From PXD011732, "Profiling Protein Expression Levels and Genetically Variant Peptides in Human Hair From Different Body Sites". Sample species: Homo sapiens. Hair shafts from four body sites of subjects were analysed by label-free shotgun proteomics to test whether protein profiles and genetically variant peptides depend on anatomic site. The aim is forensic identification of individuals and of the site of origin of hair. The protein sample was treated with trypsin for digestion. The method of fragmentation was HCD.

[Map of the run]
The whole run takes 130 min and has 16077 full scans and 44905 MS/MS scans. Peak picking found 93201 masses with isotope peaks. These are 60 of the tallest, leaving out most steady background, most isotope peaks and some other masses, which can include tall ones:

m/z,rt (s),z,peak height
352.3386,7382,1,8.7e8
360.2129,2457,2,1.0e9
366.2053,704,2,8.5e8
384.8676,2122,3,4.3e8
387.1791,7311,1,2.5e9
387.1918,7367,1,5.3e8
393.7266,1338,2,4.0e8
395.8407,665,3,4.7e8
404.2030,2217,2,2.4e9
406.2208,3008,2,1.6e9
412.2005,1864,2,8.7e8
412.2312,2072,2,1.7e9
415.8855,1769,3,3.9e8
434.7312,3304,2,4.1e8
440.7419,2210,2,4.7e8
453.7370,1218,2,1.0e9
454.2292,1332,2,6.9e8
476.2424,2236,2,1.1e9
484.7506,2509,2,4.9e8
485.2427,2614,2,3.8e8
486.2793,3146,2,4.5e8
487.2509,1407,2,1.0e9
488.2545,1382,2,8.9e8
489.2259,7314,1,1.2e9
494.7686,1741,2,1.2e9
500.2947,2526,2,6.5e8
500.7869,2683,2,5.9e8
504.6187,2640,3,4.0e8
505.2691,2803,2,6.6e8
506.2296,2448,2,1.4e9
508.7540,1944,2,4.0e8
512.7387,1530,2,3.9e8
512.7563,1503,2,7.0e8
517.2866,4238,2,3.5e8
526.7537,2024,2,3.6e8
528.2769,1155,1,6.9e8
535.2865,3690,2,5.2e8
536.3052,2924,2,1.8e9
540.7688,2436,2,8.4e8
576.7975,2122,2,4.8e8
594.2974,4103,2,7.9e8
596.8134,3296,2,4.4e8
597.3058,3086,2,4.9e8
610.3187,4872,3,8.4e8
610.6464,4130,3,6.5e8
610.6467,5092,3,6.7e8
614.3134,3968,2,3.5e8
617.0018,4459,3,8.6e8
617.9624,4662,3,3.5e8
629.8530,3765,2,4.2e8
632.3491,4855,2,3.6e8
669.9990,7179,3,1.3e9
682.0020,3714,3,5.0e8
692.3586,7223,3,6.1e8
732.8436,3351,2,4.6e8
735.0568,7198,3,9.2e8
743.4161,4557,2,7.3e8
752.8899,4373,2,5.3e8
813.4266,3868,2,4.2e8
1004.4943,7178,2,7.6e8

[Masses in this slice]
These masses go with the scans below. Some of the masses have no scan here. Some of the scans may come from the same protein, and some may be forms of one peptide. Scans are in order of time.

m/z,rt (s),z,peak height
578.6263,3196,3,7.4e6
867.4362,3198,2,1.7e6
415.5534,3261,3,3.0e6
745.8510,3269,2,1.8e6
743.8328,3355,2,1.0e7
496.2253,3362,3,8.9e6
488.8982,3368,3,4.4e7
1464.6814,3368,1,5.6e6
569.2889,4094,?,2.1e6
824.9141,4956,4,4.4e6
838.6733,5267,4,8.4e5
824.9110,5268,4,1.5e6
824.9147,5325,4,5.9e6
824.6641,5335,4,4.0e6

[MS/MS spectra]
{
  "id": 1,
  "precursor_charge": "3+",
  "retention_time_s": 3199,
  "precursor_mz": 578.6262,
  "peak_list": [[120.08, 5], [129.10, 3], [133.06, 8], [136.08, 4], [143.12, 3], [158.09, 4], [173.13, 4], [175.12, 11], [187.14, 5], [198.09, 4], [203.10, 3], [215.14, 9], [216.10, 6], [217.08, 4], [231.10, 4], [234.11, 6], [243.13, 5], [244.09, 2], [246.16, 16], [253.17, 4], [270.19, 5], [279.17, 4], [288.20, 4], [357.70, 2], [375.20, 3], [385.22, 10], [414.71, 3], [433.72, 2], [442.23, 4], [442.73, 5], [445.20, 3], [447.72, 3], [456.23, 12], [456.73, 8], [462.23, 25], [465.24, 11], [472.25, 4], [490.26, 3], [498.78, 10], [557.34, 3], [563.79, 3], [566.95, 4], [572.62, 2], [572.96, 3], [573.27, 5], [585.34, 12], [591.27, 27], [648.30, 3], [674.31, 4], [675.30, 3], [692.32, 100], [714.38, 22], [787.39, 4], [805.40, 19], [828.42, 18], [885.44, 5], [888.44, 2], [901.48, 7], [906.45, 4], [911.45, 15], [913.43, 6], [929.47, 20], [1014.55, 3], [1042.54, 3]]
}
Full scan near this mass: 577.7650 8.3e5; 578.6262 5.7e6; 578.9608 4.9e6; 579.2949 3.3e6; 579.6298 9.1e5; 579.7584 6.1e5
Call: LRDSLENTLTESEAR 0.99
Source protein: Keratin, type I cuticular Ha1 (KRT31, Q15323) (or a close relative)
Interpreted peaks: y6 692.32 | y5 591.27 | y4 462.23 | b6 714.38 | b8 929.47 | y7 805.40 | b7 828.42 | y2 246.16 | b8-H2O 911.45 | b5 585.34 | b8-H2O^2+ 456.23 | y1 175.12 | b8^2+ 465.24 | b3 385.22 | TL internal 215.14 | b8-NH3^2+ 456.73 | NT internal 216.10 | b2 270.19 | LE internal 243.13 | TL-CO internal 187.14 | b2-NH3 253.17 | TE internal 231.10 | y8 906.45 | ES internal 217.08 | b4 472.25 | NT-H2O internal 198.09 | y6-H2O 674.31 | y7-H2O 787.39 | y1-NH3 158.09 | TE-CO internal 203.10 | b9 1042.54 | a9 1014.55 | y3 375.20 | b7^2+ 414.71 | b10-NH3^2+ 563.79 | y4-NH3 445.20 | parent-NH3^3+ 572.96 | EN internal 244.09 | b6^2+ 357.70 | y8-H2O 888.44 | parent-H2O^3+ 572.62

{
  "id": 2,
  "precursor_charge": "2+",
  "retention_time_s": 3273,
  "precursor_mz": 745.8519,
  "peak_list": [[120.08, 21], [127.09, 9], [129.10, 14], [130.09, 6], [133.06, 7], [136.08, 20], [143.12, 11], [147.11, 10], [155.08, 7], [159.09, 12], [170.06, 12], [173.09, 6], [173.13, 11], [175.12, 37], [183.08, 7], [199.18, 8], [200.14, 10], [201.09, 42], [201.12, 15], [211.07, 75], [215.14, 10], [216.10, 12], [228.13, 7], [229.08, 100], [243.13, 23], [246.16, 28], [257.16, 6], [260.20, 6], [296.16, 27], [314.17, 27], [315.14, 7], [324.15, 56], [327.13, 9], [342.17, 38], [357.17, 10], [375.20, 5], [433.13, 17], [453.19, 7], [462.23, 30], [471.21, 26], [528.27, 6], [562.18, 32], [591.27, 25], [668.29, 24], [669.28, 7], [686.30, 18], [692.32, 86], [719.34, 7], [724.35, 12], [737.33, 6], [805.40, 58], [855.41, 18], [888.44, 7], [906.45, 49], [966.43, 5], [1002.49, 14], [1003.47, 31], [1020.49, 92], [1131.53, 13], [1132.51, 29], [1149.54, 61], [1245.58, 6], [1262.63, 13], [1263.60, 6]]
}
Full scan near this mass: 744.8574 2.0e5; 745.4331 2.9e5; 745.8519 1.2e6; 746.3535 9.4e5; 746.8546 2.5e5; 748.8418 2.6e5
Relative to scan 1, this peptide measures about 243.17 Da lighter. The peaks in common include scan 1's y1, y2, y3, y4, y5, y6, y7 and y8. Moved by the same mass: that scan's b4 to 229.08 (b2 here), b5 to 342.17 (b3 here), b6 to 471.21 (b4 here), b8 to 686.30 (b6 here).
Call: [Delta:H(2)C(2)]-DSLENTLTESEAR 0.85
Source protein: Keratin, type I cuticular Ha1 (KRT31, Q15323) (or a close relative)
Interpreted peaks: b2 229.08 | y9 1020.49 | y6 692.32 | b2-H2O 211.07 | y10 1149.54 | y7 805.40 | b3-H2O 324.15 | y8 906.45 | a2 201.09 | b3 342.17 | y1 175.12 | y9-NH3 1003.47 | y4 462.23 | y10-NH3 1132.51 | y2 246.16 | a3 314.17 | b4 471.21 | y5 591.27 | b6-H2O 668.29 | LE internal 243.13 | b6 686.30 | SL internal 201.12 | y9-H2O 1002.49 | y10-H2O 1131.53 | y11 1262.63 | NT internal 216.10 | SL-CO internal 173.13 | TL internal 215.14 | LEN internal 357.17 | b4-H2O 453.19 | y8-H2O 888.44 | y3 375.20

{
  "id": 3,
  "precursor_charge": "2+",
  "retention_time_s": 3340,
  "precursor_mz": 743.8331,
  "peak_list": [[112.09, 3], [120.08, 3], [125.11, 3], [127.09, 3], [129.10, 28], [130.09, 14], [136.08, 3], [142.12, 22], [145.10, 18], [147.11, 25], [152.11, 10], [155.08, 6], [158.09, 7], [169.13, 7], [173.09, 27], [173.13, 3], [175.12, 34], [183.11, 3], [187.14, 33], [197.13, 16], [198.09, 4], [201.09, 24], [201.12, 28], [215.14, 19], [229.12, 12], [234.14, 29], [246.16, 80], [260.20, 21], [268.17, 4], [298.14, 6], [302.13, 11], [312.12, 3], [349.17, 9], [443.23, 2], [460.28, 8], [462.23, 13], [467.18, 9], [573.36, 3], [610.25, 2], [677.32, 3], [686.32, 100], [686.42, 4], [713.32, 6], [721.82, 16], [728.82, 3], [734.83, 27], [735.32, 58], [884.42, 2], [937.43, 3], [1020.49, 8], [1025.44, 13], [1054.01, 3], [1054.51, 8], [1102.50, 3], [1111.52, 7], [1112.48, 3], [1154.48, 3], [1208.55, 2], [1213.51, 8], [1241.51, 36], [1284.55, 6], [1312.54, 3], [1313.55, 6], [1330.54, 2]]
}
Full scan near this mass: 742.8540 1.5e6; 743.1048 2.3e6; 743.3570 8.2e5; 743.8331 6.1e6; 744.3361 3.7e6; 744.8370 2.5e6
Compared with scan 2, the neutral mass is about 4.04 Da lighter. Shared peaks include that scan's y1, y2, y4 and y9. Moved by the same mass: scan 2's b4 to 467.18.
Call: DSLENTLTESEAR, carrying a sodium ion in place of a proton (+21.982 Da) at an undetermined site 0.80
Source protein: Keratin, type I cuticular Ha1 (KRT31, Q15323) (or a close relative), if the peptide is right
Interpreted peaks: y12^2+ 686.32 | y2 246.16 | parent-NH3^2+ 735.32 | b11 1241.51 | y1 175.12 | TL-CO internal 187.14 | SL internal 201.12 | EA-CO internal 173.09 | parent-H2O^2+ 734.83 | EA internal 201.09 | TL internal 215.14 | TL-H2O internal 197.13 | b9 1025.44 | y4 462.23 | b4 467.18 | a11 1213.51 | y9 1020.49 | y1-NH3 158.09 | a12 1284.55 | b3-H2O 298.14 | y12-H2O^2+ 677.32 | SL-H2O internal 183.11 | b10 1112.48 | y10-NH3 1154.48 | b12 1312.54 | SL-CO internal 173.13 | R-NH3 immonium 112.09

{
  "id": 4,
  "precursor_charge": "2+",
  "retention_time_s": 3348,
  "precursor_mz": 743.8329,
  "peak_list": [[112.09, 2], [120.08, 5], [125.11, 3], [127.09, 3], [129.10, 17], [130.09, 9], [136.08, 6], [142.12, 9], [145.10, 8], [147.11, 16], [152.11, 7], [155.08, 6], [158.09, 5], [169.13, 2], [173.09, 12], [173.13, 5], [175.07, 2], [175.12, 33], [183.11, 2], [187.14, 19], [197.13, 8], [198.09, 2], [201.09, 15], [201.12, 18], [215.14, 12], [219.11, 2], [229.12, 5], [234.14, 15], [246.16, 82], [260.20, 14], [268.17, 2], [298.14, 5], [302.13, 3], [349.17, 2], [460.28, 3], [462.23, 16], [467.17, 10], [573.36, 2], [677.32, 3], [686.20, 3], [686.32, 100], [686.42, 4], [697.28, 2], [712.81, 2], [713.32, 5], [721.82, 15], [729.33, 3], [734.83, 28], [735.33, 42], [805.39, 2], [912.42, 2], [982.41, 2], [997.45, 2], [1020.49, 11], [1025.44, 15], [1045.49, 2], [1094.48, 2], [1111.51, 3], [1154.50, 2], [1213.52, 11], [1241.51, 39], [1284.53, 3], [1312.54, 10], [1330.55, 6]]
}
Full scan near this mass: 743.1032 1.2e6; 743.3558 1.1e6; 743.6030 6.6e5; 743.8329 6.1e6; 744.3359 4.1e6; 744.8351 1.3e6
Call: no reliable match

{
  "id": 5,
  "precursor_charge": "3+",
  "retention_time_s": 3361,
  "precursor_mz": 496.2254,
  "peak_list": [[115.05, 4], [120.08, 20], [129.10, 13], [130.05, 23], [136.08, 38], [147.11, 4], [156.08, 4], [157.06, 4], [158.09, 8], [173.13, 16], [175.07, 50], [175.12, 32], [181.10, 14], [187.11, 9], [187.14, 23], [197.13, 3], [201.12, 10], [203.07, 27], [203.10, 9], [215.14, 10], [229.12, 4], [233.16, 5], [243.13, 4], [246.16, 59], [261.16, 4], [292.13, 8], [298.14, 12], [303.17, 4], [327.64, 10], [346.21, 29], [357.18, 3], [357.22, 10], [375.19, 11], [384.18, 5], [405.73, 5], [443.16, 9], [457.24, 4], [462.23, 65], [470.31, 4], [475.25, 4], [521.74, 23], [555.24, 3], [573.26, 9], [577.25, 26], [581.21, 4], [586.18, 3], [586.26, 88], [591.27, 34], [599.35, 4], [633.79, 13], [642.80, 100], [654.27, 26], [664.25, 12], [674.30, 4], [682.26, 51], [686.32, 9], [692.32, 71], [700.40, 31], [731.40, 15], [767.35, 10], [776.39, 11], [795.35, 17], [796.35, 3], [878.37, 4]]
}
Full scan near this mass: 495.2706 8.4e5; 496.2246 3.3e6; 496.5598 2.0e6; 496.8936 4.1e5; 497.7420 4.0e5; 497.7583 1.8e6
Compared with scan 2, the neutral mass is about 4.03 Da lighter. Shared peaks include scan 2's y1, y2, y3, y4, y5 and y6. Shifted by that mass: scan 2's b6 to 682.26.
Call: DSLENTLTESEAR with a sodium ion in place of a proton (+21.982 Da) (unlocalised) 0.90
Source protein: Keratin, type I cuticular Ha1 (KRT31, Q15323) (or a close relative)
Interpreted peaks: y11^2+ 642.80 | y10^2+ 586.26 | y6 692.32 | y4 462.23 | y2 246.16 | b6 682.26 | a2 175.07 | y5 591.27 | y1 175.12 | b2 203.07 | a6 654.27 | y10-H2O^2+ 577.25 | TL-CO internal 187.14 | b7 795.35 | SL-CO internal 173.13 | y11-H2O^2+ 633.79 | b6-H2O 664.25 | b3-H2O 298.14 | y3 375.19 | TL internal 215.14 | SL internal 201.12 | y12^2+ 686.32 | y5-H2O 573.26 | y1-NH3 158.09 | b5 581.21 | y6-H2O 674.30 | y3-H2O 357.18 | TL-H2O internal 197.13

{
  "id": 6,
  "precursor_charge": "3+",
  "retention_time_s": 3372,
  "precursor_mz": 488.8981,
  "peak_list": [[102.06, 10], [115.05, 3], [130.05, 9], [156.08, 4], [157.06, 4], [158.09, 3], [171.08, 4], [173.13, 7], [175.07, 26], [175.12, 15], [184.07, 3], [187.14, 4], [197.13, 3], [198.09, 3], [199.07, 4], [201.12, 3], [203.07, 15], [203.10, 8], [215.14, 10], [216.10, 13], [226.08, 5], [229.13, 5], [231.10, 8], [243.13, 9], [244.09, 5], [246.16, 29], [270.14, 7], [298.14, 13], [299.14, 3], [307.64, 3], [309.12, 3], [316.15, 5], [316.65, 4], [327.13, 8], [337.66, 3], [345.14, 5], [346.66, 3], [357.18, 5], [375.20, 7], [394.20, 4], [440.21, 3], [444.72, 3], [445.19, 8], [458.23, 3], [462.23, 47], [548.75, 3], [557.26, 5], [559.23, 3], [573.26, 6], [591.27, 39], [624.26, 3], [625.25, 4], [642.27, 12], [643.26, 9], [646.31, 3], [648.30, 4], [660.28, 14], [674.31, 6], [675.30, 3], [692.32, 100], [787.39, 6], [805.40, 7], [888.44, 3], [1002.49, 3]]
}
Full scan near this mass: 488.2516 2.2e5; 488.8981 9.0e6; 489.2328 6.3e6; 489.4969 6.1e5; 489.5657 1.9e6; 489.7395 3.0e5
Compared with scan 5, the neutral mass is about 21.98 Da lighter. Shared peaks include that scan's b2, y1, y2, y3, y4, y5 and y6. Moved by the same mass: that scan's b5 to 559.23, b6 to 660.28.
Call: DSLENTLTESEAR 0.99
Source protein: Keratin, type I cuticular Ha1 (KRT31, Q15323) (or a close relative)
Interpreted peaks: y6 692.32 | y4 462.23 | y5 591.27 | y2 246.16 | a2 175.07 | b2 203.07 | y1 175.12 | b6 660.28 | b3-H2O 298.14 | NT internal 216.10 | b6-H2O 642.27 | TL internal 215.14 | E immonium 102.06 | LE internal 243.13 | b6-NH3 643.26 | TE-CO internal 203.10 | ENT-H2O internal 327.13 | TE internal 231.10 | b4 445.19 | y3 375.20 | y7 805.40 | SL-CO internal 173.13 | y7-H2O 787.39 | y5-H2O 573.26 | y6-H2O 674.31 | b3 316.15 | y2-NH3 229.13 | EN internal 244.09 | ENT internal 345.14 | EN-H2O internal 226.08 | TL-CO internal 187.14 | y7-H2O^2+ 394.20 | y8-H2O 888.44 | SL internal 201.12 | y6-H2O^2+ 337.66 | y8-H2O^2+ 444.72 | y1-NH3 158.09 | y9-H2O 1002.49 | NT-H2O internal 198.09 | y6^2+ 346.66 | TL-H2O internal 197.13 | b5 559.23 | LENT internal 458.23

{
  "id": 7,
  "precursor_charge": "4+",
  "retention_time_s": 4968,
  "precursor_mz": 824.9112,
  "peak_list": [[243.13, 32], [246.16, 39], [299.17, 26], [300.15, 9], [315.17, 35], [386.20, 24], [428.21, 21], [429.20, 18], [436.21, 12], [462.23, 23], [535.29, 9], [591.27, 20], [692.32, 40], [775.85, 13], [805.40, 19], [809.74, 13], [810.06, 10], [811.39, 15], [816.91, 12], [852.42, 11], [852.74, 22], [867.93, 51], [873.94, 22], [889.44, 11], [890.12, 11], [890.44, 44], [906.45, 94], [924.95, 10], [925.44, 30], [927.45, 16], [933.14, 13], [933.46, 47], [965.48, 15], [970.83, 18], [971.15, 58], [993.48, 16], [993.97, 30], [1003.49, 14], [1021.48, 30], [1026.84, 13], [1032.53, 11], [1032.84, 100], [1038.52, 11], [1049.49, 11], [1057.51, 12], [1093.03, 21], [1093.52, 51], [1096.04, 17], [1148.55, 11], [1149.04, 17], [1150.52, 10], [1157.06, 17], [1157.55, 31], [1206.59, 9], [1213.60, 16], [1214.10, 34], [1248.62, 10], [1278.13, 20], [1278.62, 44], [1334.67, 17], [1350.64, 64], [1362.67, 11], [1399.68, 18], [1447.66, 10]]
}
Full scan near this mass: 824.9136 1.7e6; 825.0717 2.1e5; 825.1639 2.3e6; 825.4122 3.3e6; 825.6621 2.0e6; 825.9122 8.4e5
Call: TVNALEIELQAQHN[Deamidated]LRDSLEN[Deamidated]TLTESEAR 0.45; else TVNALEIELQ[Deamidated]AQHNLRDSLEN[Deamidated]TLTESEAR 0.30; else TVNALEIELQAQ[Deamidated]HNLRDSLEN[Deamidated]TLTESEAR 0.10; else TVNALEIELQAQHNLRDSLEN[Deamidated]TLTESEAR with an M+1 precursor 0.10
Source protein: Keratin, type I cuticular Ha1 (KRT31, Q15323) (or a close relative)
Interpreted peaks for the leading candidate: y27^3+ 1032.84 | y8 906.45 | y12 1350.64 | y25^3+ 971.15 | y15^2+ 867.93 | y19^2+ 1093.52 | y24^3+ 933.46 | y23^3+ 890.44 | y22^2+ 1278.62 | y6 692.32 | y2 246.16 | b3 315.17 | y21^2+ 1214.10 | LE internal 243.13 | y20^2+ 1157.55 | y17^2+ 993.97 | y16^2+ 925.44 | y9 1021.48 | NAL internal 299.17 | b4 386.20 | y4 462.23 | y22^3+ 852.74 | NALE internal 428.21 | y5 591.27 | y7 805.40 | y24^2+ 1399.68 | y20-NH3^2+ 1149.04 | b17-NH3^2+ 965.48 | y14^2+ 811.39 | y21^3+ 809.74 | y18-NH3^2+ 1049.49 | y20-H2O^2+ 1148.55 | y8-NH3 889.44 | y10 1150.52 | y13-H2O 1447.66

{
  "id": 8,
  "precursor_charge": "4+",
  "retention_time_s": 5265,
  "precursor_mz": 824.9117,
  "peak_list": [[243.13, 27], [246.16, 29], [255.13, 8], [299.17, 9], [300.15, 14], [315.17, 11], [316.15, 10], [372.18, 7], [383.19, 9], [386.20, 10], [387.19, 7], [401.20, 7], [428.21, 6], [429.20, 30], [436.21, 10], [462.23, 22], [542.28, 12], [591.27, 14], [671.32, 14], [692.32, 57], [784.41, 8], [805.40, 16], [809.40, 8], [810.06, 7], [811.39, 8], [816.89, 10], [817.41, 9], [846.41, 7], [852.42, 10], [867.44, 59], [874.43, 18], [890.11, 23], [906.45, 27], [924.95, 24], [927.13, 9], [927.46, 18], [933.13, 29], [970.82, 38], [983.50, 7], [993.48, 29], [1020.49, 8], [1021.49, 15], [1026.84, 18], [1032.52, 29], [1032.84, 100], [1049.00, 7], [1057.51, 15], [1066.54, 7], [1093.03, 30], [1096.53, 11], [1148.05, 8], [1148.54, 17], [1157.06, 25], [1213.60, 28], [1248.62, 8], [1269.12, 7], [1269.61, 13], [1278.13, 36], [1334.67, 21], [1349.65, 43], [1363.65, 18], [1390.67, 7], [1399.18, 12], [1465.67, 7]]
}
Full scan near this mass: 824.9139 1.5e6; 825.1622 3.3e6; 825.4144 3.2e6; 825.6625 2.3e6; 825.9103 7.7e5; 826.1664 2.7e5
Against scan 1, the neutral mass is about 1562.76 Da heavier. Shared peaks include that scan's y2, y4, y5, y6, y7 and y8.
Call: TVN[Deamidated]ALEIELQAQHN[Deamidated]LRDSLENTLTESEAR 0.55; else TVNALEIELQAQHN[Deamidated]LRDSLENTLTESEAR with an M+1 precursor 0.20; else TVN[Deamidated]ALEIELQAQHNLRDSLEN[Deamidated]TLTESEAR 0.15
Source protein: Keratin, type I cuticular Ha1 (KRT31, Q15323) (or a close relative)
Interpreted peaks for the leading candidate: y27^3+ 1032.84 | y15^2+ 867.44 | y6 692.32 | y12 1349.65 | y25^3+ 970.82 | y22^2+ 1278.13 | y19^2+ 1093.03 | N[Deamidated]ALE internal 429.20 | y17^2+ 993.48 | y2 246.16 | y24^3+ 933.13 | y21^2+ 1213.60 | y8 906.45 | LE internal 243.13 | y20^2+ 1157.06 | y16^2+ 924.95 | y23^3+ 890.11 | y4 462.23 | y23^2+ 1334.67 | y20-NH3^2+ 1148.54 | y7 805.40 | y18^2+ 1057.51 | y5 591.27 | N[Deamidated]AL internal 300.15 | y22-NH3^2+ 1269.61 | y24^2+ 1399.18 | y22^3+ 852.42 | b3 316.15 | y21^3+ 809.40 | y9 1020.49 | y20-H2O^2+ 1148.05 | y18-NH3^2+ 1049.00 | y22-H2O^2+ 1269.12 | y24-NH3^2+ 1390.67 | b4 387.19 | EIE internal 372.18

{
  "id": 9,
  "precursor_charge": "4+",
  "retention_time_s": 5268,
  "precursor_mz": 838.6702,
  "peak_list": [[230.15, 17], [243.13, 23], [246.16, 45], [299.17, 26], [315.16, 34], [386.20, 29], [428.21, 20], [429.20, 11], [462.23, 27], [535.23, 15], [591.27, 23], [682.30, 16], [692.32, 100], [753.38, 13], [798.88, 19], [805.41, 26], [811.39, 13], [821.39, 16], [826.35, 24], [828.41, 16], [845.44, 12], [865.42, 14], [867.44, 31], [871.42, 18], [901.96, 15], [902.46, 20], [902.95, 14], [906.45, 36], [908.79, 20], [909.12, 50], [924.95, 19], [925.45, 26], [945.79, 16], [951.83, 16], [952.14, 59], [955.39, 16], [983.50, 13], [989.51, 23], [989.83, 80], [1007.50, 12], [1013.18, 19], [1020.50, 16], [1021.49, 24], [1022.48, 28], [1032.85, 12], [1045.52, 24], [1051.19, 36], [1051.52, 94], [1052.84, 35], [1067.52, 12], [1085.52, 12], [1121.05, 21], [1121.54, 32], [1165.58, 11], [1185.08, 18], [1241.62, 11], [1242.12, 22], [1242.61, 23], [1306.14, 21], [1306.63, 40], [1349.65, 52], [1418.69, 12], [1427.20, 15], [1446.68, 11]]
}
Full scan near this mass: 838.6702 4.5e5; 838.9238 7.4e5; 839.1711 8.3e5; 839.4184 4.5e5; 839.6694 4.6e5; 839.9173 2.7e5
Compared with scan 1, this peptide measures about 1617.79 Da heavier. Shared peaks include that scan's y2, y4, y5, y6, y7 and y8.
Call: TVNALEIELQAQH[Carbamidomethyl]NLRDSLENTLTESEAR 0.70
Source protein: Keratin, type I cuticular Ha1 (KRT31, Q15323) (or a close relative), if the peptide is right
Interpreted peaks: y6 692.32 | y27^3+ isotope 1051.52 | y12 1349.65 | y23^3+ isotope 909.12 | y2 246.16 | y22^2+ isotope 1306.63 | y27^3+ 1051.19 | y8 906.45 | b3 315.16 | y19^2+ isotope 1121.54 | y15^2+ 867.44 | b4 386.20 | y4 462.23 | y7 805.41 | NAL internal 299.17 | b18^2+ 1045.52 | y17^2+ 1021.49 | LE internal 243.13 | y25^3+ 989.51 | y5 591.27 | y21^2+ isotope 1242.12 | y22^2+ 1306.14 | y19^2+ 1121.05 | NALE internal 428.21 | y23^3+ 908.79 | y26^3+ 1013.18 | y20^2+ 1185.08 | y9 1020.50 | y24^2+ 1427.20 | y18^2+ 1085.52 | y24-NH3^2+ 1418.69 | y13-H2O 1446.68 | y21^2+ 1241.62

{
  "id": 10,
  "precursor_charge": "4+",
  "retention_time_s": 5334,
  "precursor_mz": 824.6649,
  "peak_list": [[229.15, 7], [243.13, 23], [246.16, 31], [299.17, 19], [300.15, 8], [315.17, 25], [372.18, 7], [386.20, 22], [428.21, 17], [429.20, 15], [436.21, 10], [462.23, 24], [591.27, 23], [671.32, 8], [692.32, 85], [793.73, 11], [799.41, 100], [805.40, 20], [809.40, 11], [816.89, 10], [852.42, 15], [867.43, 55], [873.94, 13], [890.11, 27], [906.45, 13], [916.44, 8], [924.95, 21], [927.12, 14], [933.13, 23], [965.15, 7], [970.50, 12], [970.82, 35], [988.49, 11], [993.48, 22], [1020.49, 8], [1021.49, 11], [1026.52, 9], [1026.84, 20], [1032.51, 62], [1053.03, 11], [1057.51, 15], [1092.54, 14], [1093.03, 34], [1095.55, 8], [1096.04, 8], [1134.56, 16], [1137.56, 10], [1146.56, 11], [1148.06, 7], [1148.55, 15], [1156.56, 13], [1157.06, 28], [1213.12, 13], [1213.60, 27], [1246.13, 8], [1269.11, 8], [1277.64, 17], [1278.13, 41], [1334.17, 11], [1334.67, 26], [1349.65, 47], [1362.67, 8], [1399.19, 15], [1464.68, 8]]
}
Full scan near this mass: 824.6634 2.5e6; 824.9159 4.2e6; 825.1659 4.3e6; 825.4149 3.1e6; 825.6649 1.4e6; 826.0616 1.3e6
Against scan 1, the neutral mass is about 1561.77 Da heavier. Recurring here: scan 1's y2, y4, y5, y6, y7 and y8. Moved by the same mass, divided by the ion's charge: that scan's b8^2+ to 1246.13 (b22^2+ here).
Call: TVNALEIELQAQHN[Deamidated]LRDSLENTLTESEAR 0.98
Source protein: Keratin, type I cuticular Ha1 (KRT31, Q15323) (or a close relative)
Interpreted peaks: y28^4+ 799.41 | y6 692.32 | y27^3+ 1032.51 | y15^2+ 867.43 | y12 1349.65 | y22^2+ 1278.13 | y25^3+ 970.82 | y19^2+ 1093.03 | y2 246.16 | y20^2+ 1157.06 | y21^2+ 1213.60 | y23^3+ 890.11 | y23^2+ 1334.67 | b3 315.17 | y4 462.23 | LE internal 243.13 | y5 591.27 | y24^3+ 933.13 | y17^2+ 993.48 | b4 386.20 | y16^2+ 924.95 | y7 805.40 | NAL internal 299.17 | NALE internal 428.21 | y22^3+ 852.42 | y20-NH3^2+ 1148.55 | y24^2+ 1399.19 | y18^2+ 1057.51 | y8 906.45 | y21^3+ 809.40 | y9 1020.49 | b22^2+ 1246.13 | y22-H2O^2+ 1269.11 | y16-NH3^2+ 916.44 | y13 1464.68 | EIE internal 372.18 | y20-H2O^2+ 1148.06

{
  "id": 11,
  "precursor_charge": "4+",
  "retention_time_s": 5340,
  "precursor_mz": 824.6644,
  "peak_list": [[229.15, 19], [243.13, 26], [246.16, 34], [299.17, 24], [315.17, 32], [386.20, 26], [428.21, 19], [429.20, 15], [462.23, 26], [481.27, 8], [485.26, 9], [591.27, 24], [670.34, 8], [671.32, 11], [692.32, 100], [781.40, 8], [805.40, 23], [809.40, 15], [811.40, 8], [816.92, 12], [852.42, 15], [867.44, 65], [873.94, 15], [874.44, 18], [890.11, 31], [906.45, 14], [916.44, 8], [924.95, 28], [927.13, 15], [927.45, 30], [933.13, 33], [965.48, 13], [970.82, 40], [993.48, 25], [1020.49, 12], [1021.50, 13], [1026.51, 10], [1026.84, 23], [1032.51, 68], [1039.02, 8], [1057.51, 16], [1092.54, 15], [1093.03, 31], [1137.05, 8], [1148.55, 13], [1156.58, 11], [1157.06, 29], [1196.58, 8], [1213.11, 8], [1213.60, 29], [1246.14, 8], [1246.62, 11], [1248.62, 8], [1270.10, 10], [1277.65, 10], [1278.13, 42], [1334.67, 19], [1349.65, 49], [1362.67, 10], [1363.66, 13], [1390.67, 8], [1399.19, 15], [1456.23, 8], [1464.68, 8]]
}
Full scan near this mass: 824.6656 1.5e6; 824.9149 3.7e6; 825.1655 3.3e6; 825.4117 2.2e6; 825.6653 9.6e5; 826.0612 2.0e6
Same precursor as scan 10 and at about the same time. Recurring here: that scan's y22^2+, y22^3+, y23^2+, y23^3+, y24^2+, y24^3+, y25^3+ and y27^3+.
Call: TVNALEIELQAQHN[Deamidated]LRDSLENTLTESEAR 0.95
Source protein: Keratin, type I cuticular Ha1 (KRT31, Q15323) (or a close relative)
Interpreted peaks: y6 692.32 | y27^3+ 1032.51 | y15^2+ 867.44 | y12 1349.65 | y22^2+ 1278.13 | y25^3+ 970.82 | y2 246.16 | y24^3+ 933.13 | b3 315.17 | y19^2+ 1093.03 | y23^3+ 890.11 | y20^2+ 1157.06 | y21^2+ 1213.60 | y16^2+ 924.95 | y4 462.23 | LE internal 243.13 | b4 386.20 | y17^2+ 993.48 | y5 591.27 | NAL internal 299.17 | y7 805.40 | NALE internal 428.21 | y23^2+ 1334.67 | y18^2+ 1057.51 | y21^3+ 809.40 | y24^2+ 1399.19 | y22^3+ 852.42 | y8 906.45 | y20-NH3^2+ 1148.55 | y9 isotope 1021.50 | b17-NH3^2+ 965.48 | y9 1020.49 | LEIE internal 485.26 | y24-NH3^2+ 1390.67 | y16-NH3^2+ 916.44 | b5-H2O 481.27 | y13 1464.68 | b22^2+ 1246.14

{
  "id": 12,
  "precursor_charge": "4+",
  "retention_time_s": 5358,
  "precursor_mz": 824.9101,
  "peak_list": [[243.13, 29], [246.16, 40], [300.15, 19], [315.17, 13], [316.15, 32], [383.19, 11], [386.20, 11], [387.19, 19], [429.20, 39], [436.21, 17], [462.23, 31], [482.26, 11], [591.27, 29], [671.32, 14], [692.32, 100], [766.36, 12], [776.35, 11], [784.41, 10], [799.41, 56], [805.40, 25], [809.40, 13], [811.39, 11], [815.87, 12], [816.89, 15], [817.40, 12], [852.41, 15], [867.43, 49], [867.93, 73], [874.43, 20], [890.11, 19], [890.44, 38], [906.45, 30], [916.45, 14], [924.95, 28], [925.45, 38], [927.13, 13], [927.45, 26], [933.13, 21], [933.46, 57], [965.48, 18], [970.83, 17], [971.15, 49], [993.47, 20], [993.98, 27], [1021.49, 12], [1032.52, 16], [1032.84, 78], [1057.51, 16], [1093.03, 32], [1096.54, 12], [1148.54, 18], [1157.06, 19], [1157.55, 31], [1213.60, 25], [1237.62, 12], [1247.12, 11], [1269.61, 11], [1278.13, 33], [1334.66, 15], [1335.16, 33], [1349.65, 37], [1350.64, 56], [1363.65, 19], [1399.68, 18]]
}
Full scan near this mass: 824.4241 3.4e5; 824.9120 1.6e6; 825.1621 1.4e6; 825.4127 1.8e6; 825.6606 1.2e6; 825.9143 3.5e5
Relative to scan 10, the neutral mass is about 0.98 Da heavier. The peaks in common include that scan's y21^2+, y21^3+, y22^2+, y22^3+, y23^2+, y23^3+, y24^3+ and y25^3+. Shifted by that mass, divided by the ion's charge: scan 10's b3 to 316.15, b4 to 387.19, y9 to 1021.49, y12 to 1350.64, y15^2+ to 867.93.
Call: TVN[Deamidated]ALEIELQAQHNLRDSLEN[Deamidated]TLTESEAR 0.75
Source protein: Keratin, type I cuticular Ha1 (KRT31, Q15323) (or a close relative), if the peptide is right
Interpreted peaks: y6 692.32 | y27^3+ 1032.84 | y15^2+ 867.93 | y12 1350.64 | y2 246.16 | N[Deamidated]ALE internal 429.20 | y23^3+ isotope 890.44 | y16^2+ isotope 925.45 | y23^2+ isotope 1335.16 | y22^2+ 1278.13 | b3 316.15 | y19^2+ 1093.03 | y4 462.23 | y20^2+ isotope 1157.55 | y8 906.45 | y5 591.27 | LE internal 243.13 | y16^2+ 924.95 | y17^2+ isotope 993.98 | y21^2+ 1213.60 | y7 805.40 | y24^3+ 933.13 | y17^2+ 993.47 | b4 387.19 | N[Deamidated]AL internal 300.15 | y23^3+ 890.11 | y20^2+ 1157.06 | b17-NH3^2+ 965.48 | y20-NH3^2+ 1148.54 | y25^3+ 970.83 | y18^2+ 1057.51 | y23^2+ 1334.66 | y22^3+ 852.41 | y16-NH3^2+ 916.45 | y21^3+ 809.40 | y9 1021.49 | b22-H2O^2+ 1237.62 | b5-H2O 482.26 | y22-NH3^2+ 1269.61 | y14^2+ 811.39

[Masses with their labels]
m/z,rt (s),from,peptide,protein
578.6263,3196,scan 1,LRDSLENTLTESEAR,KRT31 (or a close relative)
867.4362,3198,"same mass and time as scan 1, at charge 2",LRDSLENTLTESEAR,KRT31 (or a close relative)
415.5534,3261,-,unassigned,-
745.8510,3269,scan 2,[Delta:H(2)C(2)]-DSLENTLTESEAR,KRT31 (or a close relative)
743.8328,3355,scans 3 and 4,DSLENTLTESEAR + a sodium ion in place of a proton (+21.982 Da) (site open) (uncertain),"KRT31 (or a close relative), if the peptide is right"
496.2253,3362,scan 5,"DSLENTLTESEAR, carrying a sodium ion in place of a proton (+21.982 Da) at an undetermined site",KRT31 (or a close relative)
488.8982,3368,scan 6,DSLENTLTESEAR,KRT31 (or a close relative)
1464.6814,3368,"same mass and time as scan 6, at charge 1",DSLENTLTESEAR,KRT31 (or a close relative)
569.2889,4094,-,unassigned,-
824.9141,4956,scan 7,TVNALEIELQAQHN[Deamidated]LRDSLEN[Deamidated]TLTESEAR (modification uncertain),KRT31 (or a close relative)
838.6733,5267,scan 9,TVNALEIELQAQH[Carbamidomethyl]NLRDSLENTLTESEAR (uncertain),"KRT31 (or a close relative), if the peptide is right"
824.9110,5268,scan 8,TVN[Deamidated]ALEIELQAQHN[Deamidated]LRDSLENTLTESEAR (modification uncertain),KRT31 (or a close relative)
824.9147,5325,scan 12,TVN[Deamidated]ALEIELQAQHNLRDSLEN[Deamidated]TLTESEAR (uncertain),"KRT31 (or a close relative), if the peptide is right"
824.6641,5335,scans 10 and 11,TVNALEIELQAQHN[Deamidated]LRDSLENTLTESEAR,KRT31 (or a close relative)

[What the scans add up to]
- Scans 1, 2, 5, 6, 7, 8, 10 and 11: 3 peptides of Keratin, type I cuticular Ha1 (KRT31, Q15323). These scans cover residues 278-306 of its 416 residues. Each could also come from a close relative. Scans 3, 9 and 12 may belong here too.